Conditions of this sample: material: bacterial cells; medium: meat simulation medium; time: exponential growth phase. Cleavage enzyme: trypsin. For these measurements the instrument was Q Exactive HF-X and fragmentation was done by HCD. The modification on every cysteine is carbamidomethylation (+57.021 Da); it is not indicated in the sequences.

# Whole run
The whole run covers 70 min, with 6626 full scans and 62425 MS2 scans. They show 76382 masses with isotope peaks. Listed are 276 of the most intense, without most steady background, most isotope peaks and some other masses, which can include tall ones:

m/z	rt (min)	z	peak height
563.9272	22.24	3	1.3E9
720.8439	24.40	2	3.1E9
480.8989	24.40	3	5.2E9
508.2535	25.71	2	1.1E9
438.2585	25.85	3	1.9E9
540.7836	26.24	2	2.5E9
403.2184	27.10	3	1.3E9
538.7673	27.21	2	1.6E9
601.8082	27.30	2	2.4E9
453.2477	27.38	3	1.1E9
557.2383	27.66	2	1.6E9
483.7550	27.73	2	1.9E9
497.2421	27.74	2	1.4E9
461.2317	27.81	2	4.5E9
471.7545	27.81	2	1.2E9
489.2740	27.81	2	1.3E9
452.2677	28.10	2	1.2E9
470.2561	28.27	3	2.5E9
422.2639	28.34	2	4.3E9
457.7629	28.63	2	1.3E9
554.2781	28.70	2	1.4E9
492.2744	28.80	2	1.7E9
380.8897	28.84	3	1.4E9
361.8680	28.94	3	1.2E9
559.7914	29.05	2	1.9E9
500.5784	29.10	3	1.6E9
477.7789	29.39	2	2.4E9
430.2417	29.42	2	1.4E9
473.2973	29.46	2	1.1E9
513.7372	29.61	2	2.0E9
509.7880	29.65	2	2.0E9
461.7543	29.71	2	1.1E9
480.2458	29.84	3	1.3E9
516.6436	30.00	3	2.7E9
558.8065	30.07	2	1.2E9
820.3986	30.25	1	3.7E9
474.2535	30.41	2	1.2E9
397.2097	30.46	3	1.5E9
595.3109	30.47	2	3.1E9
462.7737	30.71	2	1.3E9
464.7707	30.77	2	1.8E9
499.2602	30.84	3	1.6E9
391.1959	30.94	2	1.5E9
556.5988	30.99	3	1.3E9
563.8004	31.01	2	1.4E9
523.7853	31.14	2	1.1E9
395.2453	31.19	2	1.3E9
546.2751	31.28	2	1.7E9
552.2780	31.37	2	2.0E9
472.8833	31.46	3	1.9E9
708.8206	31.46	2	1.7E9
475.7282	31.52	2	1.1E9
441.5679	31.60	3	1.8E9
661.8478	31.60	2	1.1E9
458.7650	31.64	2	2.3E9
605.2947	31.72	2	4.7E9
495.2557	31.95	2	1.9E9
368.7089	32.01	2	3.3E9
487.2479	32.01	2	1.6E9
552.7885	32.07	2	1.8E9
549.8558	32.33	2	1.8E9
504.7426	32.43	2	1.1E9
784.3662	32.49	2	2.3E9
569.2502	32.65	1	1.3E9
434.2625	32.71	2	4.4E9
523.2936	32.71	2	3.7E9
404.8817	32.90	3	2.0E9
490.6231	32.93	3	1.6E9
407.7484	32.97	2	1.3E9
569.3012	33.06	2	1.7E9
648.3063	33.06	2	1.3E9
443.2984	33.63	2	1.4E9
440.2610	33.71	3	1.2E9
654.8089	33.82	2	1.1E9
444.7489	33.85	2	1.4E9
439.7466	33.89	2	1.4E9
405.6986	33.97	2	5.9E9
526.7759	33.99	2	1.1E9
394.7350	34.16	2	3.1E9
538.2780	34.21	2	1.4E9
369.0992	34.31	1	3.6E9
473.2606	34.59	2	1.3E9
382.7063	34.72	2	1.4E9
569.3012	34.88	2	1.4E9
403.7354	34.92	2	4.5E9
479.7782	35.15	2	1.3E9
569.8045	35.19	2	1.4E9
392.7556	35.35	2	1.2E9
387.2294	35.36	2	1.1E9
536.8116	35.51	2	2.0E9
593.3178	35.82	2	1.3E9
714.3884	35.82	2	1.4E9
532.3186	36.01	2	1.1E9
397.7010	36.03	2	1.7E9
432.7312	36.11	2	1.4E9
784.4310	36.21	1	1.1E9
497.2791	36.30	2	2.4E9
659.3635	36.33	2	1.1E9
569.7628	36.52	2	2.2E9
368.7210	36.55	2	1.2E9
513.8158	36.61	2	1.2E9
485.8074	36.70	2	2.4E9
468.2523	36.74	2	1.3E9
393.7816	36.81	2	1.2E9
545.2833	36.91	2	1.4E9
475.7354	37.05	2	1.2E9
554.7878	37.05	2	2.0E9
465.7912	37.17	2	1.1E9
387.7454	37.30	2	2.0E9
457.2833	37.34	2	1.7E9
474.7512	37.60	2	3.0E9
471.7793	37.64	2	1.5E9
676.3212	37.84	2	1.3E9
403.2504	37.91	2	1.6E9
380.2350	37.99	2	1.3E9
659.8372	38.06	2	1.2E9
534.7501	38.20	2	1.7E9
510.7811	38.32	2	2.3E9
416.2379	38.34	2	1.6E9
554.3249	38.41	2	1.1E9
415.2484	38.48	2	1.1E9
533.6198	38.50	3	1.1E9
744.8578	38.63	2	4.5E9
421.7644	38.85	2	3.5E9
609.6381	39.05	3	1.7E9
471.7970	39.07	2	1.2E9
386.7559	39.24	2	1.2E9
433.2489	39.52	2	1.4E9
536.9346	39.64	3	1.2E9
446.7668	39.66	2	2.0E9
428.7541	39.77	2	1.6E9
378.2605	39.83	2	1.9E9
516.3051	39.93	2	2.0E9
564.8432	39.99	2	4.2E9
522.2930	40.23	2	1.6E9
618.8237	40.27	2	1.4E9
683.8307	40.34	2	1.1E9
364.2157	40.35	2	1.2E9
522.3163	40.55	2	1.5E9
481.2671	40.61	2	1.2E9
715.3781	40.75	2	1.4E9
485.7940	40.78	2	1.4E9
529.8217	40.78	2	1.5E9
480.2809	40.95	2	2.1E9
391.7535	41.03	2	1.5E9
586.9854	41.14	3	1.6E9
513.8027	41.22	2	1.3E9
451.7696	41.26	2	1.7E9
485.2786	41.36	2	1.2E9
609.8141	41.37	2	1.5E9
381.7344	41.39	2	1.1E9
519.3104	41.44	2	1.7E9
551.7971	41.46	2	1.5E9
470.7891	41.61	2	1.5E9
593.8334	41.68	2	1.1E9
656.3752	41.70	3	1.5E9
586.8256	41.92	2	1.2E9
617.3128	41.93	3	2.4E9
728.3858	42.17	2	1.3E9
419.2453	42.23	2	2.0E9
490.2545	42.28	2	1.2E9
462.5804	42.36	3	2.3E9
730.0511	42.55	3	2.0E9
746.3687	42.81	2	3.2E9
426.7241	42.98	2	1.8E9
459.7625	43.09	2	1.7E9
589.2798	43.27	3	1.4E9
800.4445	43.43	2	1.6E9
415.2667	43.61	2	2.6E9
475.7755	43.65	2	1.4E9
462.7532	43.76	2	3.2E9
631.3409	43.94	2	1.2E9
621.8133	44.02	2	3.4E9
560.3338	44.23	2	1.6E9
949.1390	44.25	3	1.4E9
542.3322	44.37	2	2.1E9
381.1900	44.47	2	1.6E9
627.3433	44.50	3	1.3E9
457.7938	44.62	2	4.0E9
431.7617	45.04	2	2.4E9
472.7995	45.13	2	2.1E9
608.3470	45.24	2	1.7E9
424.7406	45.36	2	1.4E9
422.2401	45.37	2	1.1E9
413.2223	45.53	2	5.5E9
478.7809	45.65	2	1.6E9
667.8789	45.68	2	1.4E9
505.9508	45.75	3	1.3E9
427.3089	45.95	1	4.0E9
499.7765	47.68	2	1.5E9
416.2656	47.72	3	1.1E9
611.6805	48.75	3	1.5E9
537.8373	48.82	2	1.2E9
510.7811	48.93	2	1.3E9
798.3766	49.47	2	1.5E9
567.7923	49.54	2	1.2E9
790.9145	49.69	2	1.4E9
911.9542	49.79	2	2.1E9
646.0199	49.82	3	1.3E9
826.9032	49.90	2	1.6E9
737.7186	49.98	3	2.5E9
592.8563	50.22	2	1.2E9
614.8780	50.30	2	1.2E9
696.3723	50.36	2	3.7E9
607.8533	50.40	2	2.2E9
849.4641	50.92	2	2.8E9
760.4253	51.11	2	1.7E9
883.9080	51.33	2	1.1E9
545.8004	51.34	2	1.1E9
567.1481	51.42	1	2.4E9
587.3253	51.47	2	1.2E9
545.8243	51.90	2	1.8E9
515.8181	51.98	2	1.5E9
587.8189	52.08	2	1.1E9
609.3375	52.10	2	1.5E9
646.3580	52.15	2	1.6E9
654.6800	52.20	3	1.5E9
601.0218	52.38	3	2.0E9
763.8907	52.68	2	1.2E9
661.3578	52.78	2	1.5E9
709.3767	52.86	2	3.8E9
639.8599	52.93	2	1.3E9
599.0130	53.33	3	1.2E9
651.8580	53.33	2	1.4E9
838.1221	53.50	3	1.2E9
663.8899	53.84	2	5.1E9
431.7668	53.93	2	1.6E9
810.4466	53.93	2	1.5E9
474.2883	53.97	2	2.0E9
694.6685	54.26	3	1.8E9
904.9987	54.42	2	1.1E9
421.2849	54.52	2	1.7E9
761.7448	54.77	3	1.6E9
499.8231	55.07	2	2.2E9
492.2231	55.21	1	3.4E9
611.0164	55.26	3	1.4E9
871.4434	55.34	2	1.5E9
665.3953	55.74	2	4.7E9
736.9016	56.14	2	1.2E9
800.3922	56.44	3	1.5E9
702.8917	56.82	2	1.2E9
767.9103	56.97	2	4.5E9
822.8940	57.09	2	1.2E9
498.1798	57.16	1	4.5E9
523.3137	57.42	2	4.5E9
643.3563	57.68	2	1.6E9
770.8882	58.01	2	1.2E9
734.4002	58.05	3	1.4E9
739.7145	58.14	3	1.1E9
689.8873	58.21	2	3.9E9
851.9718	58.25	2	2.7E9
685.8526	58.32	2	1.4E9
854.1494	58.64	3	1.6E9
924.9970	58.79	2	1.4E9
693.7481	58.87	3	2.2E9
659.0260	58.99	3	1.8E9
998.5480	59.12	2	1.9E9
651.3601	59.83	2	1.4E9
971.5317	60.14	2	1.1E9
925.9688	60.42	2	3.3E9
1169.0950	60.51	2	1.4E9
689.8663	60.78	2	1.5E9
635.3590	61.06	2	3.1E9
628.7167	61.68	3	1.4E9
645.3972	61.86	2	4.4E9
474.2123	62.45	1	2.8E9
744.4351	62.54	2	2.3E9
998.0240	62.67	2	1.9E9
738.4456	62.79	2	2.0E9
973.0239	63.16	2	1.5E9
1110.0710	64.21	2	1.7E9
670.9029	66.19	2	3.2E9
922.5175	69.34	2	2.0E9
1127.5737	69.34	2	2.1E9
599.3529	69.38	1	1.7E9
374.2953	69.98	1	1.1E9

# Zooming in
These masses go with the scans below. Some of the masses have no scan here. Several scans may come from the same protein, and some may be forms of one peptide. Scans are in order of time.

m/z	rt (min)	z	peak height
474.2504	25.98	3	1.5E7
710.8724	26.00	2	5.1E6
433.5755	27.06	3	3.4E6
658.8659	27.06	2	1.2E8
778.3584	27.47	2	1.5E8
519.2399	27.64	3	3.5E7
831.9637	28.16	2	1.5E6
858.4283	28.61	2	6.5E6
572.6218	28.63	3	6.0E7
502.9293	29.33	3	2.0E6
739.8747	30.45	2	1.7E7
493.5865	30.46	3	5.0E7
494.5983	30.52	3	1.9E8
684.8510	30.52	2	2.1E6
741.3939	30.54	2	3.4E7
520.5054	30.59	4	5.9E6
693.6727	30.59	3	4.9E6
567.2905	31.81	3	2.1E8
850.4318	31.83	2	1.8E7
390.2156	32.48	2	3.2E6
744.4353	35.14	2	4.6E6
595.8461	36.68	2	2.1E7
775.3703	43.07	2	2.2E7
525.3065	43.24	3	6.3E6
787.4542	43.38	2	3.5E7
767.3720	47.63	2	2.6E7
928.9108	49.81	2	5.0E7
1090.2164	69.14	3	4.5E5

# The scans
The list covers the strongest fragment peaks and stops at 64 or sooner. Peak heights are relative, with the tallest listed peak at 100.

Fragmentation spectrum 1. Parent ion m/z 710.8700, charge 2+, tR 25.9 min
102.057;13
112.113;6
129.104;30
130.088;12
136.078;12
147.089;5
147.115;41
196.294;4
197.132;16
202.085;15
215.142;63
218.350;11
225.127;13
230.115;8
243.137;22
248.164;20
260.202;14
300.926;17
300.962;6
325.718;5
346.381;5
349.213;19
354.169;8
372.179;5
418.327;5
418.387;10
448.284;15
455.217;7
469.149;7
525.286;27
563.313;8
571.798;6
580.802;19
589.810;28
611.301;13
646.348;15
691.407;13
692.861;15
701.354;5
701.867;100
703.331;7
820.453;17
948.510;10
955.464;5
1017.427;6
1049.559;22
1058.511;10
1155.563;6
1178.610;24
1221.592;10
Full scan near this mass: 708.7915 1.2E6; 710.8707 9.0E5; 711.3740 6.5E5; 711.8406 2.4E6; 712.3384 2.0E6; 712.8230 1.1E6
ID: EIETQEKDVTTK (firm)
From: NlpC/P60 family protein (RAK27_03750, A0AAW9JR37)
Peak assignments:
mz,ion
102.057,a1
129.104,y1-H2O
130.088,y1-NH3
147.115,y1
215.142,a2
225.127,b2-H2O
230.115,int TQ
243.137,b2
248.164,y2
349.213,y3
354.169,b3-H2O
372.179,b3
448.284,y4
455.217,b4-H2O
525.286,y9^2
563.313,y5
580.802,y10-H2O^2
589.810,y10^2
646.348,y11^2
691.407,y6
701.867,parent-H2O^2
820.453,y7
948.510,y8
1049.559,y9
1155.563,b10-H2O
1178.610,y10

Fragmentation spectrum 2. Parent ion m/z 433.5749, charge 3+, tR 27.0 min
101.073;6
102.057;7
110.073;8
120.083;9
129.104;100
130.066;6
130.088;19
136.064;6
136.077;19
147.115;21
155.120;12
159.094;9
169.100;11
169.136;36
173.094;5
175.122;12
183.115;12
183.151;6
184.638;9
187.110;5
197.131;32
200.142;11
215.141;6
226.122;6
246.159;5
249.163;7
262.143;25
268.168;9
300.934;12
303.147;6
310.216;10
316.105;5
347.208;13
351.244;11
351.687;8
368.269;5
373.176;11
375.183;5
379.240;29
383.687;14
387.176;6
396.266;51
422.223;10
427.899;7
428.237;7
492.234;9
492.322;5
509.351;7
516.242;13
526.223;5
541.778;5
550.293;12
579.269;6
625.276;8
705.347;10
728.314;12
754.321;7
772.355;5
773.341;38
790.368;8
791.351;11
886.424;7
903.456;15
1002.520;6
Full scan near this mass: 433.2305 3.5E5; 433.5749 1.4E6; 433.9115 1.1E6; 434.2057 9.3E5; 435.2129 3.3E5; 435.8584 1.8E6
ID: KAPVLQT(-h2o)STEDK (good)
From: NlpC/P60 family protein (RAK27_03750, A0AAW9JR37)
Peak assignments:
mz,ion
101.073,immonium Q
102.057,immonium E
129.104,y1-H2O
130.088,y1-NH3
147.115,y1
183.115,b2-NH3
200.142,b2
262.143,y2
268.168,int APV
310.216,int PVL
368.269,a4
373.176,y3-H2O
379.240,b4-NH3
387.176,y7-NH3^2
396.266,b4
427.899,parent-NH3^3
428.237,parent-NH3^3 iso1
492.234,y4
492.322,b5-NH3
509.351,b5
541.778,y10-NH3^2
550.293,y10^2
579.269,y5
772.355,y7-H2O
773.341,y7-NH3
790.368,y7
886.424,y8-NH3
903.456,y8
1002.520,y9

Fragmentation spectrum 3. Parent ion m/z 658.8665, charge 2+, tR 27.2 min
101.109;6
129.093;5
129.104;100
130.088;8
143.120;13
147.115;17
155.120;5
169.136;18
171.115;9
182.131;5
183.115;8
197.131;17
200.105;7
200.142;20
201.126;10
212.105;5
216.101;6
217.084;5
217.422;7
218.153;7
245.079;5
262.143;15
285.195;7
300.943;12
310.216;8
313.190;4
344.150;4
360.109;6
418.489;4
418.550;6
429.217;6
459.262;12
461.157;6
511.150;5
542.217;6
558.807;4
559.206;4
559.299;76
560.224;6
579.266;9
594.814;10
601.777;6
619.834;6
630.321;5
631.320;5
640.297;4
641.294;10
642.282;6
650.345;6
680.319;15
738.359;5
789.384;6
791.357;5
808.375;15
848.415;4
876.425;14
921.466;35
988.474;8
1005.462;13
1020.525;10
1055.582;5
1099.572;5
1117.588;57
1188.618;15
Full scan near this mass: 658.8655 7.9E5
Compared with scan 2, the neutral mass is about 18.02 Da heavier. Shared peaks include scan 2's b2, y1, y2 and y5. Moved by the same mass, divided by the ion's charge: scan 2's y7 to 808.375, y8 to 921.466, y9 to 1020.525, y10^2 to 559.299.
ID: KAPVLQTSTEDK (firm)
From: NlpC/P60 family protein (RAK27_03750, A0AAW9JR37)
Peak assignments:
mz,ion
101.109,a1
129.104,y1-H2O
130.088,y1-NH3
147.115,y1
169.136,int PV-CO
182.131,b2-H2O
183.115,b2-NH3
197.131,int PV
200.142,b2
217.084,int ED-CO
245.079,int ED
262.143,y2
310.216,int PVL
559.299,y10^2
579.266,y5
594.814,y11^2
650.345,parent-NH3^2
680.319,y6
791.357,y7-NH3
808.375,y7
921.466,y8
1020.525,y9
1055.582,b10
1099.572,y10-H2O
1117.588,y10
1188.618,y11

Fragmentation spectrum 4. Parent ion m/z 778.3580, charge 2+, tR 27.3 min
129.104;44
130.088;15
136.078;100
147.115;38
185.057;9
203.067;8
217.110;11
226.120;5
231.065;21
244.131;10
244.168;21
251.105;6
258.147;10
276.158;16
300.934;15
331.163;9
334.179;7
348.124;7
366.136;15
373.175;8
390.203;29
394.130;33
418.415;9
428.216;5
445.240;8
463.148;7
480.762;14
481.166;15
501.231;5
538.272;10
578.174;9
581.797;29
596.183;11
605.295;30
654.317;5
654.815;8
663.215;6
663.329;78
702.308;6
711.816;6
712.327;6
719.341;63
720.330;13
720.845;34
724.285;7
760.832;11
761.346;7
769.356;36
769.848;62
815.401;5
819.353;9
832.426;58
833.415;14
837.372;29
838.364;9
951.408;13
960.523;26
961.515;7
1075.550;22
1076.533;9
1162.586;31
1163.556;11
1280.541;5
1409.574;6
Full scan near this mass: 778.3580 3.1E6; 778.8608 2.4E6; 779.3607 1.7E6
ID: DDYSDKINSQNEK (firm)
From: NlpC/P60 family protein (RAK27_03750, A0AAW9JR37)
Peak assignments:
mz,ion
129.104,y1-H2O
130.088,y1-NH3
136.078,immonium Y
147.115,y1
203.067,a2
231.065,b2
244.131,int DK
251.105,int YS
258.147,y2-H2O
276.158,y2
331.163,int SDK
366.136,a3
373.175,y3-NH3
390.203,y3
394.130,b3
463.148,b4-H2O
480.762,y8^2
481.166,b4
501.231,y4-NH3
538.272,y9^2
578.174,b5-H2O
581.797,y10^2
596.183,b5
605.295,y5
654.317,y11-H2O^2
654.815,y11-NH3^2
663.329,y11^2
702.308,y6-NH3
712.327,y12-NH3^2
719.341,y6
720.845,y12^2
724.285,b6
769.356,parent-H2O^2
769.848,parent-NH3^2
815.401,y7-NH3
819.353,b7-H2O
832.426,y7
837.372,b7
951.408,b8
960.523,y8
1075.550,y9
1162.586,y10
1280.541,b11

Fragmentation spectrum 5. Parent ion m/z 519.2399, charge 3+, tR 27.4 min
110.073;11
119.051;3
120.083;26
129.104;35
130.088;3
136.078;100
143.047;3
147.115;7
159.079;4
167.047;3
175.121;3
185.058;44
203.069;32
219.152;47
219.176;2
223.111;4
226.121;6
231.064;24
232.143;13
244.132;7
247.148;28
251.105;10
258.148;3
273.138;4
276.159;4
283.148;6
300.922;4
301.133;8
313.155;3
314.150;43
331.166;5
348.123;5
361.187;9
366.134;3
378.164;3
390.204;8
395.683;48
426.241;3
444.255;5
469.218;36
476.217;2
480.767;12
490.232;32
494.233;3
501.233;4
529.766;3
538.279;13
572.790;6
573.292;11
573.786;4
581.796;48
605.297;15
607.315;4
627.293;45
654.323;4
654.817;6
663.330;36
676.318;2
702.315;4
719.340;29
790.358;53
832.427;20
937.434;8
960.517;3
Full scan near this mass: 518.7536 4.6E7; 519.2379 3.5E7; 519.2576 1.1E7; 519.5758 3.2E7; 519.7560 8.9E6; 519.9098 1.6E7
Same neutral mass as scan 4, at another charge and at about the same time. The peaks in common include that scan's y5, y6, y7, y8, y8^2, y9^2, y10^2 and y11^2.
ID: DDYSDKINSQNEK (firm)
From: NlpC/P60 family protein (RAK27_03750, A0AAW9JR37)
Peak assignments:
mz,ion
129.104,y1-H2O
130.088,y1-NH3
136.078,immonium Y
147.115,y1
203.069,a2
231.064,b2
258.148,y2-H2O
276.159,y2
313.155,int SDK-H2O
331.166,int SDK
366.134,a3
390.204,y3
476.217,b8^2
480.767,y8^2
494.233,int YSDK
501.233,y4-NH3
529.766,y9-NH3^2
538.279,y9^2
572.790,y10-H2O^2
581.796,y10^2
605.297,y5
654.323,y11-H2O^2
654.817,y11-NH3^2
663.330,y11^2
702.315,y6-NH3
719.340,y6
832.427,y7
960.517,y8

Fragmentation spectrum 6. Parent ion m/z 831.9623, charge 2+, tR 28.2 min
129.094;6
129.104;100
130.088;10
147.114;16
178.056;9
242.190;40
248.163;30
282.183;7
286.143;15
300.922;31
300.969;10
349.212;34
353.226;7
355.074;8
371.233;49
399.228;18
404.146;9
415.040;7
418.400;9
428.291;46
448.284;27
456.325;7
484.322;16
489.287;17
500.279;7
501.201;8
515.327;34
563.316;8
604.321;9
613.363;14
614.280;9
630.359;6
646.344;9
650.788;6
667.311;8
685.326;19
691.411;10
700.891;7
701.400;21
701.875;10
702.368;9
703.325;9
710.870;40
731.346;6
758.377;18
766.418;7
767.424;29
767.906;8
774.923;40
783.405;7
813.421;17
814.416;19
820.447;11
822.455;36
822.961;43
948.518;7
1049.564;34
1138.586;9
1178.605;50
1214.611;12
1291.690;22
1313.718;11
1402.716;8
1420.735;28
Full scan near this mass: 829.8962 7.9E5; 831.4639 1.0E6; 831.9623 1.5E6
ID: IKEIETQEKDVTTK via the M+1 peak (firm)
From: NlpC/P60 family protein (RAK27_03750, A0AAW9JR37)
Peak assignments:
mz,ion
129.104,y1-H2O
130.088,y1-NH3
147.114,y1
242.190,b2
248.163,y2
349.212,y3
353.226,b3-H2O
371.233,b3
448.284,y4
456.325,a4
484.322,b4
500.279,int KEIE
563.316,y5
613.363,b5
646.344,y11^2
691.411,y6
701.875,y12-H2O^2
702.368,y12-NH3^2
710.870,y12^2
766.418,y13-NH3^2
774.923,y13^2
820.447,y7
822.455,parent-H2O^2
822.961,parent-NH3^2
948.518,y8
1049.564,y9
1178.605,y10
1291.690,y11
1313.718,b11
1402.716,y12-H2O
1420.735,y12

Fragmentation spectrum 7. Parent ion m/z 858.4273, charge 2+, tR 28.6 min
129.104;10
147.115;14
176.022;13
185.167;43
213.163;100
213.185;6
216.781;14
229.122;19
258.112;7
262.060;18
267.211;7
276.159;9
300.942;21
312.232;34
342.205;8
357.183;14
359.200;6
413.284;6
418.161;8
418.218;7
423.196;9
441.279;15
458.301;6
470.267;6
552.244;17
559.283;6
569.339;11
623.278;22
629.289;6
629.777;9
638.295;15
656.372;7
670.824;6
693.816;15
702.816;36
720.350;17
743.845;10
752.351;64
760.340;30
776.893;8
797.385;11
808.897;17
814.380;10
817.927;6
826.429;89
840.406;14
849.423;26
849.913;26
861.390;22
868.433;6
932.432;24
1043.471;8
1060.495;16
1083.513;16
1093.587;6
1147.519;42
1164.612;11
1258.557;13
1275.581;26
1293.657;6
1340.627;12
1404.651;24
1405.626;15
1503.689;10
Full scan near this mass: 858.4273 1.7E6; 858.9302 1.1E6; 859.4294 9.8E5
ID: VLVEQSQATHAEM(ox)EK (firm)
From: NlpC/P60 family protein (RAK27_03750, A0AAW9JR37)
Peak assignments:
mz,ion
129.104,y1-H2O
147.115,y1
185.167,a2
213.163,b2
229.122,int VE
258.112,int EQ
276.159,y2
312.232,b3
342.205,int LVE
357.183,int VEQ
359.200,y3-CH4SO
413.284,a4
423.196,y3
441.279,b4
470.267,int LVEQ
552.244,y4
559.283,y5-CH4SO
569.339,b5
623.278,y5
629.289,y11-H2O^2
629.777,y11-NH3^2
638.295,y11^2
656.372,b6
693.816,y12-H2O^2
702.816,y12^2
720.350,y13-CH4SO^2
743.845,y13-NH3^2
752.351,y13^2
760.340,y6
776.893,y14-CH4SO^2
797.385,y7-CH4SO
808.897,y14^2
826.429,parent-CH4SO^2
849.423,parent-H2O^2
849.913,parent-NH3^2
861.390,y7
868.433,y8-CH4SO
932.432,y8
1043.471,y9-NH3
1060.495,y9
1093.587,b10
1147.519,y10
1164.612,b11
1258.557,y11-NH3
1275.581,y11
1293.657,b12
1340.627,y12-CH4SO
1503.689,y13

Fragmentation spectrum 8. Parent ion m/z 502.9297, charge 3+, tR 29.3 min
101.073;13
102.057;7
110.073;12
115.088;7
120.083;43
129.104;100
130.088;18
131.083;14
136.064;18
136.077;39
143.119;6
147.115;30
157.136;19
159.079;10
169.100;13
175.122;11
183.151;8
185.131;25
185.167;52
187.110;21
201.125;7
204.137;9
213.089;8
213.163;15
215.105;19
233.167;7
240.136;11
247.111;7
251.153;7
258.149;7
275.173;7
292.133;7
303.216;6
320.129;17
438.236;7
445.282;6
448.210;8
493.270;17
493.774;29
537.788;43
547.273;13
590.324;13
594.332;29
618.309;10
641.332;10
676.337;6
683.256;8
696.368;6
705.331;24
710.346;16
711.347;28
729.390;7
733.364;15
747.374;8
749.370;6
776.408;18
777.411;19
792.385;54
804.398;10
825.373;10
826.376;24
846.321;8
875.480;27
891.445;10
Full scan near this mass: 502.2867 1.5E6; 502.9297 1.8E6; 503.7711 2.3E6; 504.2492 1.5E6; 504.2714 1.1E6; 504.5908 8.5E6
ID: DGFIAQKEEADRK (firm)
From: NlpC/P60 family protein (RAK27_03750, A0AAW9JR37)
Peak assignments:
mz,ion
101.073,immonium Q
102.057,immonium E
120.083,immonium F
129.104,y1-H2O
130.088,y1-NH3
147.115,y1
292.133,a3
303.216,y2
320.129,b3
438.236,y7^2
493.270,y8-H2O^2
537.788,y9^2
594.332,y10^2
696.368,y12^2
747.374,y6
875.480,y7

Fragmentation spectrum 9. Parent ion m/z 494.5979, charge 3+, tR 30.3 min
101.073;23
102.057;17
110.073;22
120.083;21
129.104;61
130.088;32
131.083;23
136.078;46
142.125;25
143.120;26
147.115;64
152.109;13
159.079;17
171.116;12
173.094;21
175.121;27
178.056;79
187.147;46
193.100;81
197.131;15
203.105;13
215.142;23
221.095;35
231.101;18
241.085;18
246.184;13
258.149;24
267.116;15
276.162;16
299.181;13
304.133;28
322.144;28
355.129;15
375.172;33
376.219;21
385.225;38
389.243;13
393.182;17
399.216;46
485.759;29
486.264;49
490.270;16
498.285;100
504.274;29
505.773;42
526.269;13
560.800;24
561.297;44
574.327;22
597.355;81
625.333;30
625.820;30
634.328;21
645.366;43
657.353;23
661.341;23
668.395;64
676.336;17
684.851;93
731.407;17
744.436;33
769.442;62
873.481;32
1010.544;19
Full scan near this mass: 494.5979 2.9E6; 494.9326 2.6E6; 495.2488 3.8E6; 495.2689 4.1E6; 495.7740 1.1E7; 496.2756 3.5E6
ID: LTEQHEVAGQLEK (firm)
From: NlpC/P60 family protein (RAK27_03750, A0AAW9JR37)
Peak assignments:
mz,ion
101.073,immonium Q
102.057,immonium E
110.073,immonium H
129.104,y1-H2O
130.088,y1-NH3
147.115,y1
187.147,a2
197.131,b2-H2O
215.142,b2
258.149,y2-H2O
276.162,y2
389.243,y3
505.773,y9^2
560.800,y10-H2O^2
574.327,y5
634.328,y11^2
645.366,y6
676.336,y12-NH3^2
684.851,y12^2
744.436,y7
873.481,y8
1010.544,y9

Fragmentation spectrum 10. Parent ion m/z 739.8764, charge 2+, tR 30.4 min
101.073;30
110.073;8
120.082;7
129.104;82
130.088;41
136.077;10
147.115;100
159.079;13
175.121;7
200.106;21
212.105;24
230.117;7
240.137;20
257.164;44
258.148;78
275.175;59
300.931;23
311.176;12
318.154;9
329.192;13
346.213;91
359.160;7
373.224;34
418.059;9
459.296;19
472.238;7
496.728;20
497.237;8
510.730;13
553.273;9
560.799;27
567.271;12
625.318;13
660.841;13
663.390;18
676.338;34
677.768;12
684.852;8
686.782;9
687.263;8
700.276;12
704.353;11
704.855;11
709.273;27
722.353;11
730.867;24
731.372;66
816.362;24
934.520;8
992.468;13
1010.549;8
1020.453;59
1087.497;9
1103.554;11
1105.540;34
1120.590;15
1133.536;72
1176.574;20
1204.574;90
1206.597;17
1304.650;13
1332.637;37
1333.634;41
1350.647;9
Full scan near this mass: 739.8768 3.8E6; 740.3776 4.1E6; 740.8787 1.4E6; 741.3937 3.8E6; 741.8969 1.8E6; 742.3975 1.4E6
ID: ASAEGERDGFIAQK (firm)
From: NlpC/P60 family protein (RAK27_03750, A0AAW9JR37)
Peak assignments:
mz,ion
101.073,immonium Q
120.082,immonium F
129.104,y1-H2O
130.088,y1-NH3
147.115,y1
159.079,b2
200.106,int AQ
212.105,b3-H2O
230.117,b3
257.164,y2-H2O
258.148,y2-NH3
275.175,y2
346.213,y3
359.160,b4
459.296,y4
510.730,b10^2
560.799,y10^2
567.271,b11^2
625.318,y11^2
660.841,y12^2
663.390,y6
704.353,y13^2
704.855,y13^2 iso1
730.867,parent-H2O^2
816.362,b8
934.520,y8
1020.453,b10
1103.554,y10-NH3
1105.540,a11
1120.590,y10
1133.536,b11
1176.574,a12
1204.574,b12
1332.637,b13
1333.634,b13 iso1

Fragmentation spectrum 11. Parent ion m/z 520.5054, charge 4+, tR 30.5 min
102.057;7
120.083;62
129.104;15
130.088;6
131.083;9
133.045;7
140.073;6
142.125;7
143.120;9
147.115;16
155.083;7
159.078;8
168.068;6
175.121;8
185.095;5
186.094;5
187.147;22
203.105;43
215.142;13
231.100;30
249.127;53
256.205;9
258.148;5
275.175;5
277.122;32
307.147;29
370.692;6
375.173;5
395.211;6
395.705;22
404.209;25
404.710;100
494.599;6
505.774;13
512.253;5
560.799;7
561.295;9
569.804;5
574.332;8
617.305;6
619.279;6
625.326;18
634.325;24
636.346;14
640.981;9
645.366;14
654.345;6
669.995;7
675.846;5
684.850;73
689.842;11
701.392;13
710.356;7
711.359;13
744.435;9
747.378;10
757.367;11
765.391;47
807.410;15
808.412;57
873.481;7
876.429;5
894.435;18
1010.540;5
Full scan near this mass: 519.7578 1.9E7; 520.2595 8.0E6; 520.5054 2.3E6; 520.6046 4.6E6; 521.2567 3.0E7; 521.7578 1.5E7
ID: ASAEGERDGFIAQKEEADR (good)
From: NlpC/P60 family protein (RAK27_03750, A0AAW9JR37)
Peak assignments:
mz,ion
102.057,immonium E
120.083,immonium F
131.083,a2
159.078,b2
175.121,y1
617.305,y16^3
619.279,y5
640.981,y17^3
669.995,y18^3
689.842,y12^2
747.378,y6

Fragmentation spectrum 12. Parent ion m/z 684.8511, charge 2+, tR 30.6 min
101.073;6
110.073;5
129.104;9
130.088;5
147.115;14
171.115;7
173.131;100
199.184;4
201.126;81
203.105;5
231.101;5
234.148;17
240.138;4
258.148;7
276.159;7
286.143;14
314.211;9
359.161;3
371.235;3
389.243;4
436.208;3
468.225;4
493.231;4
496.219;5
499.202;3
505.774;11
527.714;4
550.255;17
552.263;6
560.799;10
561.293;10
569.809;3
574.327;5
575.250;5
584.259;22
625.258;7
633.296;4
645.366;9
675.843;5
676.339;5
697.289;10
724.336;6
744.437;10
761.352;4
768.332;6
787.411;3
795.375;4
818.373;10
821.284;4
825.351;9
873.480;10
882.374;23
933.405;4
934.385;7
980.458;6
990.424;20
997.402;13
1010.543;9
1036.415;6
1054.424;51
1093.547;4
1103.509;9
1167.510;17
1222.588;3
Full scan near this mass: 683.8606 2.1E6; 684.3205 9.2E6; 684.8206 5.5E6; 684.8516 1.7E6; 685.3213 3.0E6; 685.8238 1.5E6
Against scan 9, this peptide measures about 113.08 Da lighter. The two peak together, so the shorter may have broken off the longer in the ion source. The peaks in common include scan 9's y2, y3, y5, y6, y7, y8, y9 and y9^2.
ID: TEQHEVAGQLEK (firm)
From: NlpC/P60 family protein (RAK27_03750, A0AAW9JR37)
Peak assignments:
mz,ion
101.073,immonium Q
110.073,immonium H
129.104,y1-H2O
130.088,y1-NH3
147.115,y1
203.105,a2
231.101,b2
258.148,y2-H2O
276.159,y2
359.161,b3
371.235,y3-H2O
389.243,y3
468.225,a4
496.219,b4
505.774,y9^2
560.799,y10-H2O^2
561.293,y10-NH3^2
569.809,y10^2
574.327,y5
645.366,y6
675.843,parent-H2O^2
676.339,parent-NH3^2
724.336,b6
744.437,y7
795.375,b7
873.480,y8
980.458,b9
1010.543,y9
1093.547,b10
1222.588,b11

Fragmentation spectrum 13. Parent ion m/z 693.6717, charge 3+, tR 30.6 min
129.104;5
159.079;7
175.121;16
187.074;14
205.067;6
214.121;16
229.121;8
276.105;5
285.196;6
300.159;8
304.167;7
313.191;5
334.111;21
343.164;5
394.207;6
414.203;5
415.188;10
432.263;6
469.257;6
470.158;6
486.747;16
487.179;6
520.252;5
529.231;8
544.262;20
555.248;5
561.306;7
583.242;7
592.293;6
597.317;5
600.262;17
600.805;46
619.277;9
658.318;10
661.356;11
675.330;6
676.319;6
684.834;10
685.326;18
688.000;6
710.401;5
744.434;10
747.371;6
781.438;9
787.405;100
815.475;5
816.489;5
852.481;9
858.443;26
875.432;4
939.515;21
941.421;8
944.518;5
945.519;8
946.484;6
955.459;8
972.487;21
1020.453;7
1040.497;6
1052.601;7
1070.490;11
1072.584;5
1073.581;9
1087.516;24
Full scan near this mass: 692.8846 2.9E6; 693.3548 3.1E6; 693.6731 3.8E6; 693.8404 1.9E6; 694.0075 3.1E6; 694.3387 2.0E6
Same neutral mass as scan 11, at another charge and at about the same time. The peaks in common include scan 11's b2, y1, y5 and y6.
ID: ASAEGERDGFIAQKEEADR (good)
From: NlpC/P60 family protein (RAK27_03750, A0AAW9JR37)
Peak assignments:
mz,ion
159.079,b2
175.121,y1
619.277,y5
688.000,parent-NH3^3
747.371,y6
875.432,y7
1020.453,b10
Likely also present: GEM(ox)ISAAIQHQGK [z=2] - b2 187.074, b3 334.111, y4 469.257, y5 597.317, y6 710.401, y7 781.438, y8 852.481, y9 939.515, y10 1052.601

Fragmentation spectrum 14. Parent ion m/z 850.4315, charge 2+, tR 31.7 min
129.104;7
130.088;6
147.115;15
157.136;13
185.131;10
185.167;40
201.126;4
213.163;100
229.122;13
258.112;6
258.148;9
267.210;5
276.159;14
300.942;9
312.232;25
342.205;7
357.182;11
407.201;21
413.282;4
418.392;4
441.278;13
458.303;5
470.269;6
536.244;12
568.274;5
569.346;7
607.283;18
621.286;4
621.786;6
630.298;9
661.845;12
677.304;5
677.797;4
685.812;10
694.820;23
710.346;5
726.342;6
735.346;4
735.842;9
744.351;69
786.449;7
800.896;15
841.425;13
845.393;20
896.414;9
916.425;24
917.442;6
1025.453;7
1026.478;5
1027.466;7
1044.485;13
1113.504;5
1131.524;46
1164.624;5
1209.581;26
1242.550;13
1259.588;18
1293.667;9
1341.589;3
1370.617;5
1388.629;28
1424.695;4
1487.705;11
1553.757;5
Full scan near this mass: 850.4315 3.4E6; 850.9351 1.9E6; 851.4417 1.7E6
Relative to scan 7, the neutral mass is about 15.99 Da lighter. The peaks in common include scan 7's b2, b3, b4, b11, b12, y1 and y2. Shifted by that mass: that scan's y3 to 407.201, y4 to 536.244, y5 to 607.283, y7 to 845.393, y8 to 916.425.
ID: VLVEQSQATHAEMEK (firm)
From: NlpC/P60 family protein (RAK27_03750, A0AAW9JR37)
Peak assignments:
mz,ion
129.104,y1-H2O
130.088,y1-NH3
147.115,y1
185.167,a2
201.126,int VE-CO
213.163,b2
229.122,int VE
258.112,int EQ
258.148,y2-H2O
276.159,y2
312.232,b3
342.205,int LVE
357.182,int VEQ
407.201,y3
413.282,a4
441.278,b4
470.269,int LVEQ
536.244,y4
607.283,y5
621.286,y11-H2O^2
621.786,y11-NH3^2
630.298,y11^2
685.812,y12-H2O^2
694.820,y12^2
726.342,y6-H2O
735.346,y13-H2O^2
735.842,y13-NH3^2
744.351,y13^2
800.896,y14^2
841.425,parent-H2O^2
845.393,y7
916.425,y8
1026.478,y9-H2O
1027.466,y9-NH3
1044.485,y9
1113.504,y10-H2O
1131.524,y10
1164.624,b11
1242.550,y11-NH3
1259.588,y11
1293.667,b12
1370.617,y12-H2O
1388.629,y12
1424.695,b13
1487.705,y13
1553.757,b14

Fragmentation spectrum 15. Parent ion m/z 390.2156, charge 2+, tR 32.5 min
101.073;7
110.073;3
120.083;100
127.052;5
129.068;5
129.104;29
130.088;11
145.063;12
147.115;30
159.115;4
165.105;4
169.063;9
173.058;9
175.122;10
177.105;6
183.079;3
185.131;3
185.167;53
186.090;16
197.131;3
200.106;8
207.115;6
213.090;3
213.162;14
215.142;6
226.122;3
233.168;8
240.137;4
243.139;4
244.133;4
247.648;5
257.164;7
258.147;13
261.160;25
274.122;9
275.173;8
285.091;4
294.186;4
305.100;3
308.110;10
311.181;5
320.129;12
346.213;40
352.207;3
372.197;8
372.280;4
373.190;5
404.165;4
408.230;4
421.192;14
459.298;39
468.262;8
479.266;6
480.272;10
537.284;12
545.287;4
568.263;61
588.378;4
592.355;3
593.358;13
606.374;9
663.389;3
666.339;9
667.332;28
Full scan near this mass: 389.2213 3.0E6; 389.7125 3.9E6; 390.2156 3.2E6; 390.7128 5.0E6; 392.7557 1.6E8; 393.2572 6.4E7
ID: DGFIAQK via the M+1 peak (firm)
From: NlpC/P60 family protein (RAK27_03750, A0AAW9JR37)
Peak assignments:
mz,ion
101.073,immonium Q
120.083,immonium F
129.104,y1-H2O
130.088,y1-NH3
145.063,a2
147.115,y1
173.058,b2
257.164,y2-H2O
258.147,y2-NH3
275.173,y2
320.129,b3
346.213,y3
459.298,y4
606.374,y5
663.389,y6

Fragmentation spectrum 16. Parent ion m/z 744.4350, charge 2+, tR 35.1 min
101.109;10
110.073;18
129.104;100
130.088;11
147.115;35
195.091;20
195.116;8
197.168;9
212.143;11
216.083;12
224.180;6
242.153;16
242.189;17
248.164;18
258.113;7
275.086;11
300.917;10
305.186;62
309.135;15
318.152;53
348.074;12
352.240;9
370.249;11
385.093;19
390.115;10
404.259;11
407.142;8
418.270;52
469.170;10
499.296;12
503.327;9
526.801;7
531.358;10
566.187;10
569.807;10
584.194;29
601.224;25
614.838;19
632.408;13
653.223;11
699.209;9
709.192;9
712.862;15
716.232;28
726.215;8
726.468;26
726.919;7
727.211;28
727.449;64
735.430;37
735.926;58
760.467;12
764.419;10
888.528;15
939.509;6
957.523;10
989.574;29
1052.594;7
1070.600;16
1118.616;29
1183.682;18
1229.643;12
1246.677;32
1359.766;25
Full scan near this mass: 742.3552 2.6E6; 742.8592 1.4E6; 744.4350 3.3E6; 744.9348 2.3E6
ID: KIAQESAVATLAASK (speculative) or KIQAESAVATLAASK (speculative) or KIAQESAVATALASK (speculative)
From: a variant or close relative of NlpC/P60 family protein (RAK27_03750, A0AAW9JR37), if the peptide is right
Peak assignments, taking the likeliest candidate:
mz,ion
101.109,a1
129.104,y1-H2O
130.088,y1-NH3
147.115,y1
224.180,b2-H2O
242.153,int AVA
242.189,b2
305.186,y3
614.838,y13-H2O^2
735.430,parent-H2O^2
735.926,parent-NH3^2
760.467,y8
1183.682,b12
1229.643,y13-NH3
1246.677,y13
1359.766,y14

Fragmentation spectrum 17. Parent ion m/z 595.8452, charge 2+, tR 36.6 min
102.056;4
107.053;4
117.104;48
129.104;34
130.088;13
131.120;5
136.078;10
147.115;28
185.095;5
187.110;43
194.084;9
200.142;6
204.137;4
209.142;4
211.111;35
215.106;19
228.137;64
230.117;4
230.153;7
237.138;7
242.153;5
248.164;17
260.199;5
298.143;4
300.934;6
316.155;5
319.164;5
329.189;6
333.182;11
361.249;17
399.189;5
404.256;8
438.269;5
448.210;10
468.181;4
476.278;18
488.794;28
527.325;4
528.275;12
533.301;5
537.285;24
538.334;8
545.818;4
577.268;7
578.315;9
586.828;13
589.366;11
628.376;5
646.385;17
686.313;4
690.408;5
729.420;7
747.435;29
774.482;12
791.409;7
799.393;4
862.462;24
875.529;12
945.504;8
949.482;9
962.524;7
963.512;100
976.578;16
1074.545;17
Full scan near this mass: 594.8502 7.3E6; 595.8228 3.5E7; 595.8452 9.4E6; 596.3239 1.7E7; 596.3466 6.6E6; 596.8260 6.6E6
ID: DVTTKLEGVTK (firm)
From: NlpC/P60 family protein (RAK27_03750, A0AAW9JR37)
Peak assignments:
mz,ion
102.056,immonium E
129.104,y1-H2O
130.088,y1-NH3
147.115,y1
187.110,a2
215.106,b2
230.153,y2-H2O
248.164,y2
298.143,b3-H2O
316.155,b3
399.189,b4-H2O
404.256,y4
438.269,y8^2
488.794,y9^2
528.275,b5-NH3
533.301,y5
538.334,y10^2
628.376,y6-H2O
646.385,y6
774.482,y7
875.529,y8
976.578,y9

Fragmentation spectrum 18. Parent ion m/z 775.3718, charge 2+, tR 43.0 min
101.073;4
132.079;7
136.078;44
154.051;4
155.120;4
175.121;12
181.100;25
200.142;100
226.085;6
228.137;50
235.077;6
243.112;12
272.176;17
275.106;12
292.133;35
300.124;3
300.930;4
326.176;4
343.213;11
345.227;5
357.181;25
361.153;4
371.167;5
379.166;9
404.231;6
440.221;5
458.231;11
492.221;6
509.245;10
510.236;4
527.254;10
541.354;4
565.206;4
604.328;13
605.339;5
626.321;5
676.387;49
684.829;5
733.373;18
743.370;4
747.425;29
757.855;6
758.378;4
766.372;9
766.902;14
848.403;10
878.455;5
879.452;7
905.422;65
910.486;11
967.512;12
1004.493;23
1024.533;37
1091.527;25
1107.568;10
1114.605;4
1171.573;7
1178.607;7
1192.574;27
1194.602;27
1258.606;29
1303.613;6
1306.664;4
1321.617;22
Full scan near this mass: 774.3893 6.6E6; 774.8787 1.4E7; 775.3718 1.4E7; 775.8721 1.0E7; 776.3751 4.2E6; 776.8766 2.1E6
ID: YQSM(ox)GGYAPSFAVR (firm)
From: NlpC/P60 family protein (RAK27_03750, A0AAW9JR37)
Peak assignments:
mz,ion
101.073,immonium Q
136.078,immonium Y
175.121,y1
275.106,b2-NH3
292.133,b2
345.227,y3
361.153,b3-H2O
379.166,b3
676.387,y6
684.829,y13-H2O^2
743.370,parent-CH4SO^2
747.425,y7
910.486,y8
967.512,y9
1024.533,y10
1107.568,y11-CH4SO
1171.573,y11
1194.602,y12-CH4SO
1258.606,y12

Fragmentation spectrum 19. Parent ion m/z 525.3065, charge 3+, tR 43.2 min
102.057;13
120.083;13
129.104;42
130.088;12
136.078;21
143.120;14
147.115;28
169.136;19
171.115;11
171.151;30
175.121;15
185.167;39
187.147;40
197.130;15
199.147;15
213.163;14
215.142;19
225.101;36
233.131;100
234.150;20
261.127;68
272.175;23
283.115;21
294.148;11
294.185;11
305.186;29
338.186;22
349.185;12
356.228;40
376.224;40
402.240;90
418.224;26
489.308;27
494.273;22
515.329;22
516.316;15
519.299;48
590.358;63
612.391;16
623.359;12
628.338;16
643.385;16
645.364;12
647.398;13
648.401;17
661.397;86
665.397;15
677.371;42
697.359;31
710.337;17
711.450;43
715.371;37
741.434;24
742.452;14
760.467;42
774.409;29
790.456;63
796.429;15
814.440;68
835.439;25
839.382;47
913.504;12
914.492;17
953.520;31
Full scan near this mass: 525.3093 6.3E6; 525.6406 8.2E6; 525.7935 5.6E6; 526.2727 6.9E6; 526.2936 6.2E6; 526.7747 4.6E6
ID: KLEQESVVATLAASK (firm)
From: NlpC/P60 family protein (RAK27_03750, A0AAW9JR37)
Peak assignments:
mz,ion
102.057,immonium E
129.104,y1-H2O
130.088,y1-NH3
147.115,y1
234.150,y2
305.186,y3
349.185,b6-H2O^2
376.224,y4
489.308,y5
519.299,parent-H2O^3
590.358,y6
628.338,b5
643.385,y7-H2O
661.397,y7
697.359,b6-H2O
715.371,b6
742.452,y8-H2O
760.467,y8
796.429,b7-H2O
814.440,b7
913.504,b8

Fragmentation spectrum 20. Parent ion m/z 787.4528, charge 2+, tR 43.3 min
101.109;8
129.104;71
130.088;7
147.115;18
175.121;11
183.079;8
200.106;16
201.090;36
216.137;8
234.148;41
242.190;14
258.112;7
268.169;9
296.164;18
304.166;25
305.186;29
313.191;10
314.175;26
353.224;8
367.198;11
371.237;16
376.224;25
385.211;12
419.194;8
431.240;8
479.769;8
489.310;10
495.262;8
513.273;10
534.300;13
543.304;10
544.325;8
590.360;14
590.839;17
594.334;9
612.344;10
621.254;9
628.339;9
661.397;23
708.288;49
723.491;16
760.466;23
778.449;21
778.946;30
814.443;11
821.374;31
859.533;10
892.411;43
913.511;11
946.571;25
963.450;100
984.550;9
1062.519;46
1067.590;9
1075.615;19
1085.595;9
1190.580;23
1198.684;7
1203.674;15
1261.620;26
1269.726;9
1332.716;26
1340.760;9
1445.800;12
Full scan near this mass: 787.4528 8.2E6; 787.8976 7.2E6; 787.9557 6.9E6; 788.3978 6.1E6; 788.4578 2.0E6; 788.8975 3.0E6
Same neutral mass as scan 19, at another charge and at about the same time. Shared peaks include scan 19's y1, y2, y3, y4, y5, y6, y7 and y8.
ID: KLEQESVVATLAASK (firm)
From: NlpC/P60 family protein (RAK27_03750, A0AAW9JR37)
Peak assignments:
mz,ion
101.109,a1
129.104,y1-H2O
130.088,y1-NH3
147.115,y1
216.137,y2-H2O
234.148,y2
242.190,b2
258.112,int EQ
305.186,y3
353.224,b3-H2O
371.237,b3
376.224,y4
489.310,y5
534.300,b10-H2O^2
543.304,b10^2
590.360,y6
590.839,b11-H2O^2
628.339,b5
661.397,y7
760.466,y8
778.449,parent-H2O^2
778.946,parent-NH3^2
814.443,b7
859.533,y9
913.511,b8
946.571,y10
984.550,b9
1067.590,b10-H2O
1075.615,y11
1085.595,b10
1198.684,b11
1203.674,y12
1269.726,b12
1332.716,y13
1340.760,b13
1445.800,y14
Likely also present: EAIAQVAAISSDDER [z=2] - y1 175.121, b2 201.090, y2 304.166, b3 314.175, b4 385.211, y3 419.194, b5 513.273, b6 612.344, y5 621.254, y6 708.288, y7 821.374, y8 892.411, y9 963.450, y10 1062.519, y11 1190.580, y12 1261.620

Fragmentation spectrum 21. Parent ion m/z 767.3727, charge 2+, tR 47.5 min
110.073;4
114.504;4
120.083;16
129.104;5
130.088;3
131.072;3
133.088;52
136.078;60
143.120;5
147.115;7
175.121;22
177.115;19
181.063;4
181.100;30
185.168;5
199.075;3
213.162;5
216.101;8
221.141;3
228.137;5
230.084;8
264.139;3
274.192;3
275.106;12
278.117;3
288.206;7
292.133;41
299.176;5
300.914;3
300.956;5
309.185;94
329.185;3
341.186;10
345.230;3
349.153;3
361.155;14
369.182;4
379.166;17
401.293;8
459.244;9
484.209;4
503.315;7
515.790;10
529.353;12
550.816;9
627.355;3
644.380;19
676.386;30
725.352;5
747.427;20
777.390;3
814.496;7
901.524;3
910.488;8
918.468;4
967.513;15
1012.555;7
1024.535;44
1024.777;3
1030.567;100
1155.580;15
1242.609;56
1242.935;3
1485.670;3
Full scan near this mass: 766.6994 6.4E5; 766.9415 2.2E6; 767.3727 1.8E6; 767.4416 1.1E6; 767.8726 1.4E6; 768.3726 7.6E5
Relative to scan 18, the neutral mass is about 16.00 Da lighter. Shared peaks include scan 18's b3, y1, y3, y6, y7, y8, y9 and y10. Moved by the same mass: scan 18's y11 to 1155.580, y12 to 1242.609.
ID: YQSMGGYAPSFAVR (firm)
From: NlpC/P60 family protein (RAK27_03750, A0AAW9JR37)
Peak assignments:
mz,ion
120.083,immonium F
136.078,immonium Y
175.121,y1
216.101,int QS
264.139,a2
274.192,y2
275.106,b2-NH3
278.117,int GGY
292.133,b2
345.230,y3
349.153,int GGYA
361.155,b3-H2O
379.166,b3
676.386,y6
747.427,y7
910.488,y8
967.513,y9
1024.535,y10
1155.580,y11
1242.609,y12

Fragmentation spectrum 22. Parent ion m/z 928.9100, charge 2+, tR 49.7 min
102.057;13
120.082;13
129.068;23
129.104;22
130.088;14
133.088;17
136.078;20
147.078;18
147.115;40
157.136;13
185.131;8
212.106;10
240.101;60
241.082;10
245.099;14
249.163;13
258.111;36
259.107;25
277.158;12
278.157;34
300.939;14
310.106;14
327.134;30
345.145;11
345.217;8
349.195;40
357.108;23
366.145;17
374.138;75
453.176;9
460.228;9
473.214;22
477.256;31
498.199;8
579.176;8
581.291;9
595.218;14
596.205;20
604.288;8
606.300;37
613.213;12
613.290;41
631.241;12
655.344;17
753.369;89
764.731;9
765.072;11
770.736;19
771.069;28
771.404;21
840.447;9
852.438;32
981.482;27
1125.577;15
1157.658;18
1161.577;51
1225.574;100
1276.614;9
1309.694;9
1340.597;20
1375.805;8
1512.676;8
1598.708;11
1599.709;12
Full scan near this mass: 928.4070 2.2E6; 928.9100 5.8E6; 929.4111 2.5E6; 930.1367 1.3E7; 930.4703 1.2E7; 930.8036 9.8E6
ID: EQSGNDPM(ox)EVFEQAMK via the M+1 peak (good)
From: Small ribosomal subunit protein uS7 (rpsG, A0AAW9K409)
Peak assignments:
mz,ion
102.057,a1
120.082,immonium F
129.104,y1-H2O
130.088,y1-NH3
147.115,y1
240.101,b2-H2O
241.082,b2-NH3
245.099,int PM(ox)
258.111,b2
259.107,int SGN
278.157,y2
327.134,b3-H2O
345.145,b3
349.195,y3
374.138,int SGND
460.228,y4-NH3
473.214,int PM(ox)EV
477.256,y4
498.199,b5-H2O
581.291,y10-CH4SO^2
604.288,y10-H2O^2
606.300,y5
613.290,y10^2
631.241,b6
753.369,y6
852.438,y7
981.482,y8
1161.577,y10-CH4SO
1225.574,y10
1340.597,y11
1598.708,y14
1599.709,y14 iso1

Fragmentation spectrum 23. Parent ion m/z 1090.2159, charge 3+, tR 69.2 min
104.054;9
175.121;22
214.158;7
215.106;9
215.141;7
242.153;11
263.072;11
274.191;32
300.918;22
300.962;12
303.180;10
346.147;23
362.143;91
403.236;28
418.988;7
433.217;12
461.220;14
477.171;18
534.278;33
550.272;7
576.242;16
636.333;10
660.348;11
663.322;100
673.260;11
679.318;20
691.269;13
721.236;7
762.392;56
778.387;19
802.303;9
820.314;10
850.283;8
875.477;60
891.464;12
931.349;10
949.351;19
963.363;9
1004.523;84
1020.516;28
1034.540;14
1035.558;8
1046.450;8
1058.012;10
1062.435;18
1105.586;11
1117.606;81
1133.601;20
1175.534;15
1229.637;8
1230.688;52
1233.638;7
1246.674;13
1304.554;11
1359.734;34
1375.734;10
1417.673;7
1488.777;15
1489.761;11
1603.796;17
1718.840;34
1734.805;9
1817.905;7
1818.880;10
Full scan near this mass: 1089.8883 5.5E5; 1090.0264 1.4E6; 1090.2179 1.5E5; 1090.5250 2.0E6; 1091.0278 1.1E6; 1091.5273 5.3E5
ID: SIGGYTVPQ(deam)ESAGVEVSMGALQAGDLLFWGAR via the M+1 peak (speculative) or SIGGYTVPQESAGVEVSMGALQAGDLLFWGAR via the M+2 peak (speculative)
From: NlpC/P60 family protein (RAK27_03750, A0AAW9JR37), if the peptide is right
Peak assignments, taking the likeliest candidate:
mz,ion
104.054,immonium M
175.121,y1
303.180,y3
636.333,y5
660.348,b7-H2O
1034.540,y9
1105.586,y10
1233.638,y11

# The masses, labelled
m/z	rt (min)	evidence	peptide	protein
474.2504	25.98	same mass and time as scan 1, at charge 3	EIETQEKDVTTK	NlpC/P60 family protein (A0AAW9JR37)
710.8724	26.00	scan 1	EIETQEKDVTTK	NlpC/P60 family protein (A0AAW9JR37)
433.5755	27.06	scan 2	KAPVLQT(-h2o)STEDK	NlpC/P60 family protein (A0AAW9JR37)
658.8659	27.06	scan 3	KAPVLQTSTEDK	NlpC/P60 family protein (A0AAW9JR37)
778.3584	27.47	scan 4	DDYSDKINSQNEK	NlpC/P60 family protein (A0AAW9JR37)
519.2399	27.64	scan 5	DDYSDKINSQNEK	NlpC/P60 family protein (A0AAW9JR37)
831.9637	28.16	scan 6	IKEIETQEKDVTTK via the M+1 peak	NlpC/P60 family protein (A0AAW9JR37)
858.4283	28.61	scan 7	VLVEQSQATHAEM(ox)EK	NlpC/P60 family protein (A0AAW9JR37)
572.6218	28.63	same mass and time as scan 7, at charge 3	VLVEQSQATHAEM(ox)EK	NlpC/P60 family protein (A0AAW9JR37)
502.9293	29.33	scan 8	DGFIAQKEEADRK	NlpC/P60 family protein (A0AAW9JR37)
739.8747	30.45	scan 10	ASAEGERDGFIAQK	NlpC/P60 family protein (A0AAW9JR37)
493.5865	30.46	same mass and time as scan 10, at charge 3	ASAEGERDGFIAQK	NlpC/P60 family protein (A0AAW9JR37)
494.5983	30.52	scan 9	LTEQHEVAGQLEK	NlpC/P60 family protein (A0AAW9JR37)
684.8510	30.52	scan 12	TEQHEVAGQLEK	NlpC/P60 family protein (A0AAW9JR37)
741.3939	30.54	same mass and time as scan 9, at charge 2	LTEQHEVAGQLEK	NlpC/P60 family protein (A0AAW9JR37)
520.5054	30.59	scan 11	ASAEGERDGFIAQKEEADR	NlpC/P60 family protein (A0AAW9JR37)
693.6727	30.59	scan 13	ASAEGERDGFIAQKEEADR	NlpC/P60 family protein (A0AAW9JR37)
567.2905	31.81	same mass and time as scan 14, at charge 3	VLVEQSQATHAEMEK	NlpC/P60 family protein (A0AAW9JR37)
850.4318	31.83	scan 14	VLVEQSQATHAEMEK	NlpC/P60 family protein (A0AAW9JR37)
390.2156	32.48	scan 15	DGFIAQK via the M+1 peak	NlpC/P60 family protein (A0AAW9JR37)
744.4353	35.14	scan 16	KIAQESAVATLAASK (only a guess)	a variant or close relative of NlpC/P60 family protein (A0AAW9JR37), if the peptide is right
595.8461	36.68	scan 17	DVTTKLEGVTK	NlpC/P60 family protein (A0AAW9JR37)
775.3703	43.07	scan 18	YQSM(ox)GGYAPSFAVR	NlpC/P60 family protein (A0AAW9JR37)
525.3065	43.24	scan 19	KLEQESVVATLAASK	NlpC/P60 family protein (A0AAW9JR37)
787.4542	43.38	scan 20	KLEQESVVATLAASK	NlpC/P60 family protein (A0AAW9JR37)
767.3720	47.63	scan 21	YQSMGGYAPSFAVR	NlpC/P60 family protein (A0AAW9JR37)
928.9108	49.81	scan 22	EQSGNDPM(ox)EVFEQAMK via the M+1 peak	rpsG
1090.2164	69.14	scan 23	SIGGYTVPQ(deam)ESAGVEVSMGALQAGDLLFWGAR via the M+1 peak (only a guess)	NlpC/P60 family protein (A0AAW9JR37), if the peptide is right

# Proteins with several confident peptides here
- Scans 1, 2, 3, 4, 5, 6, 7, 8, 9, 10, 11, 12, 13, 14, 15, 17, 18, 19, 20 and 21: 14 peptides of NlpC/P60 family protein (RAK27_03750, A0AAW9JR37). These scans cover residues 28-60, 71-85, 172-184, 193-227, 240-251 and 381-394 of its 397 residues. Scans 16 and 23 may belong here too.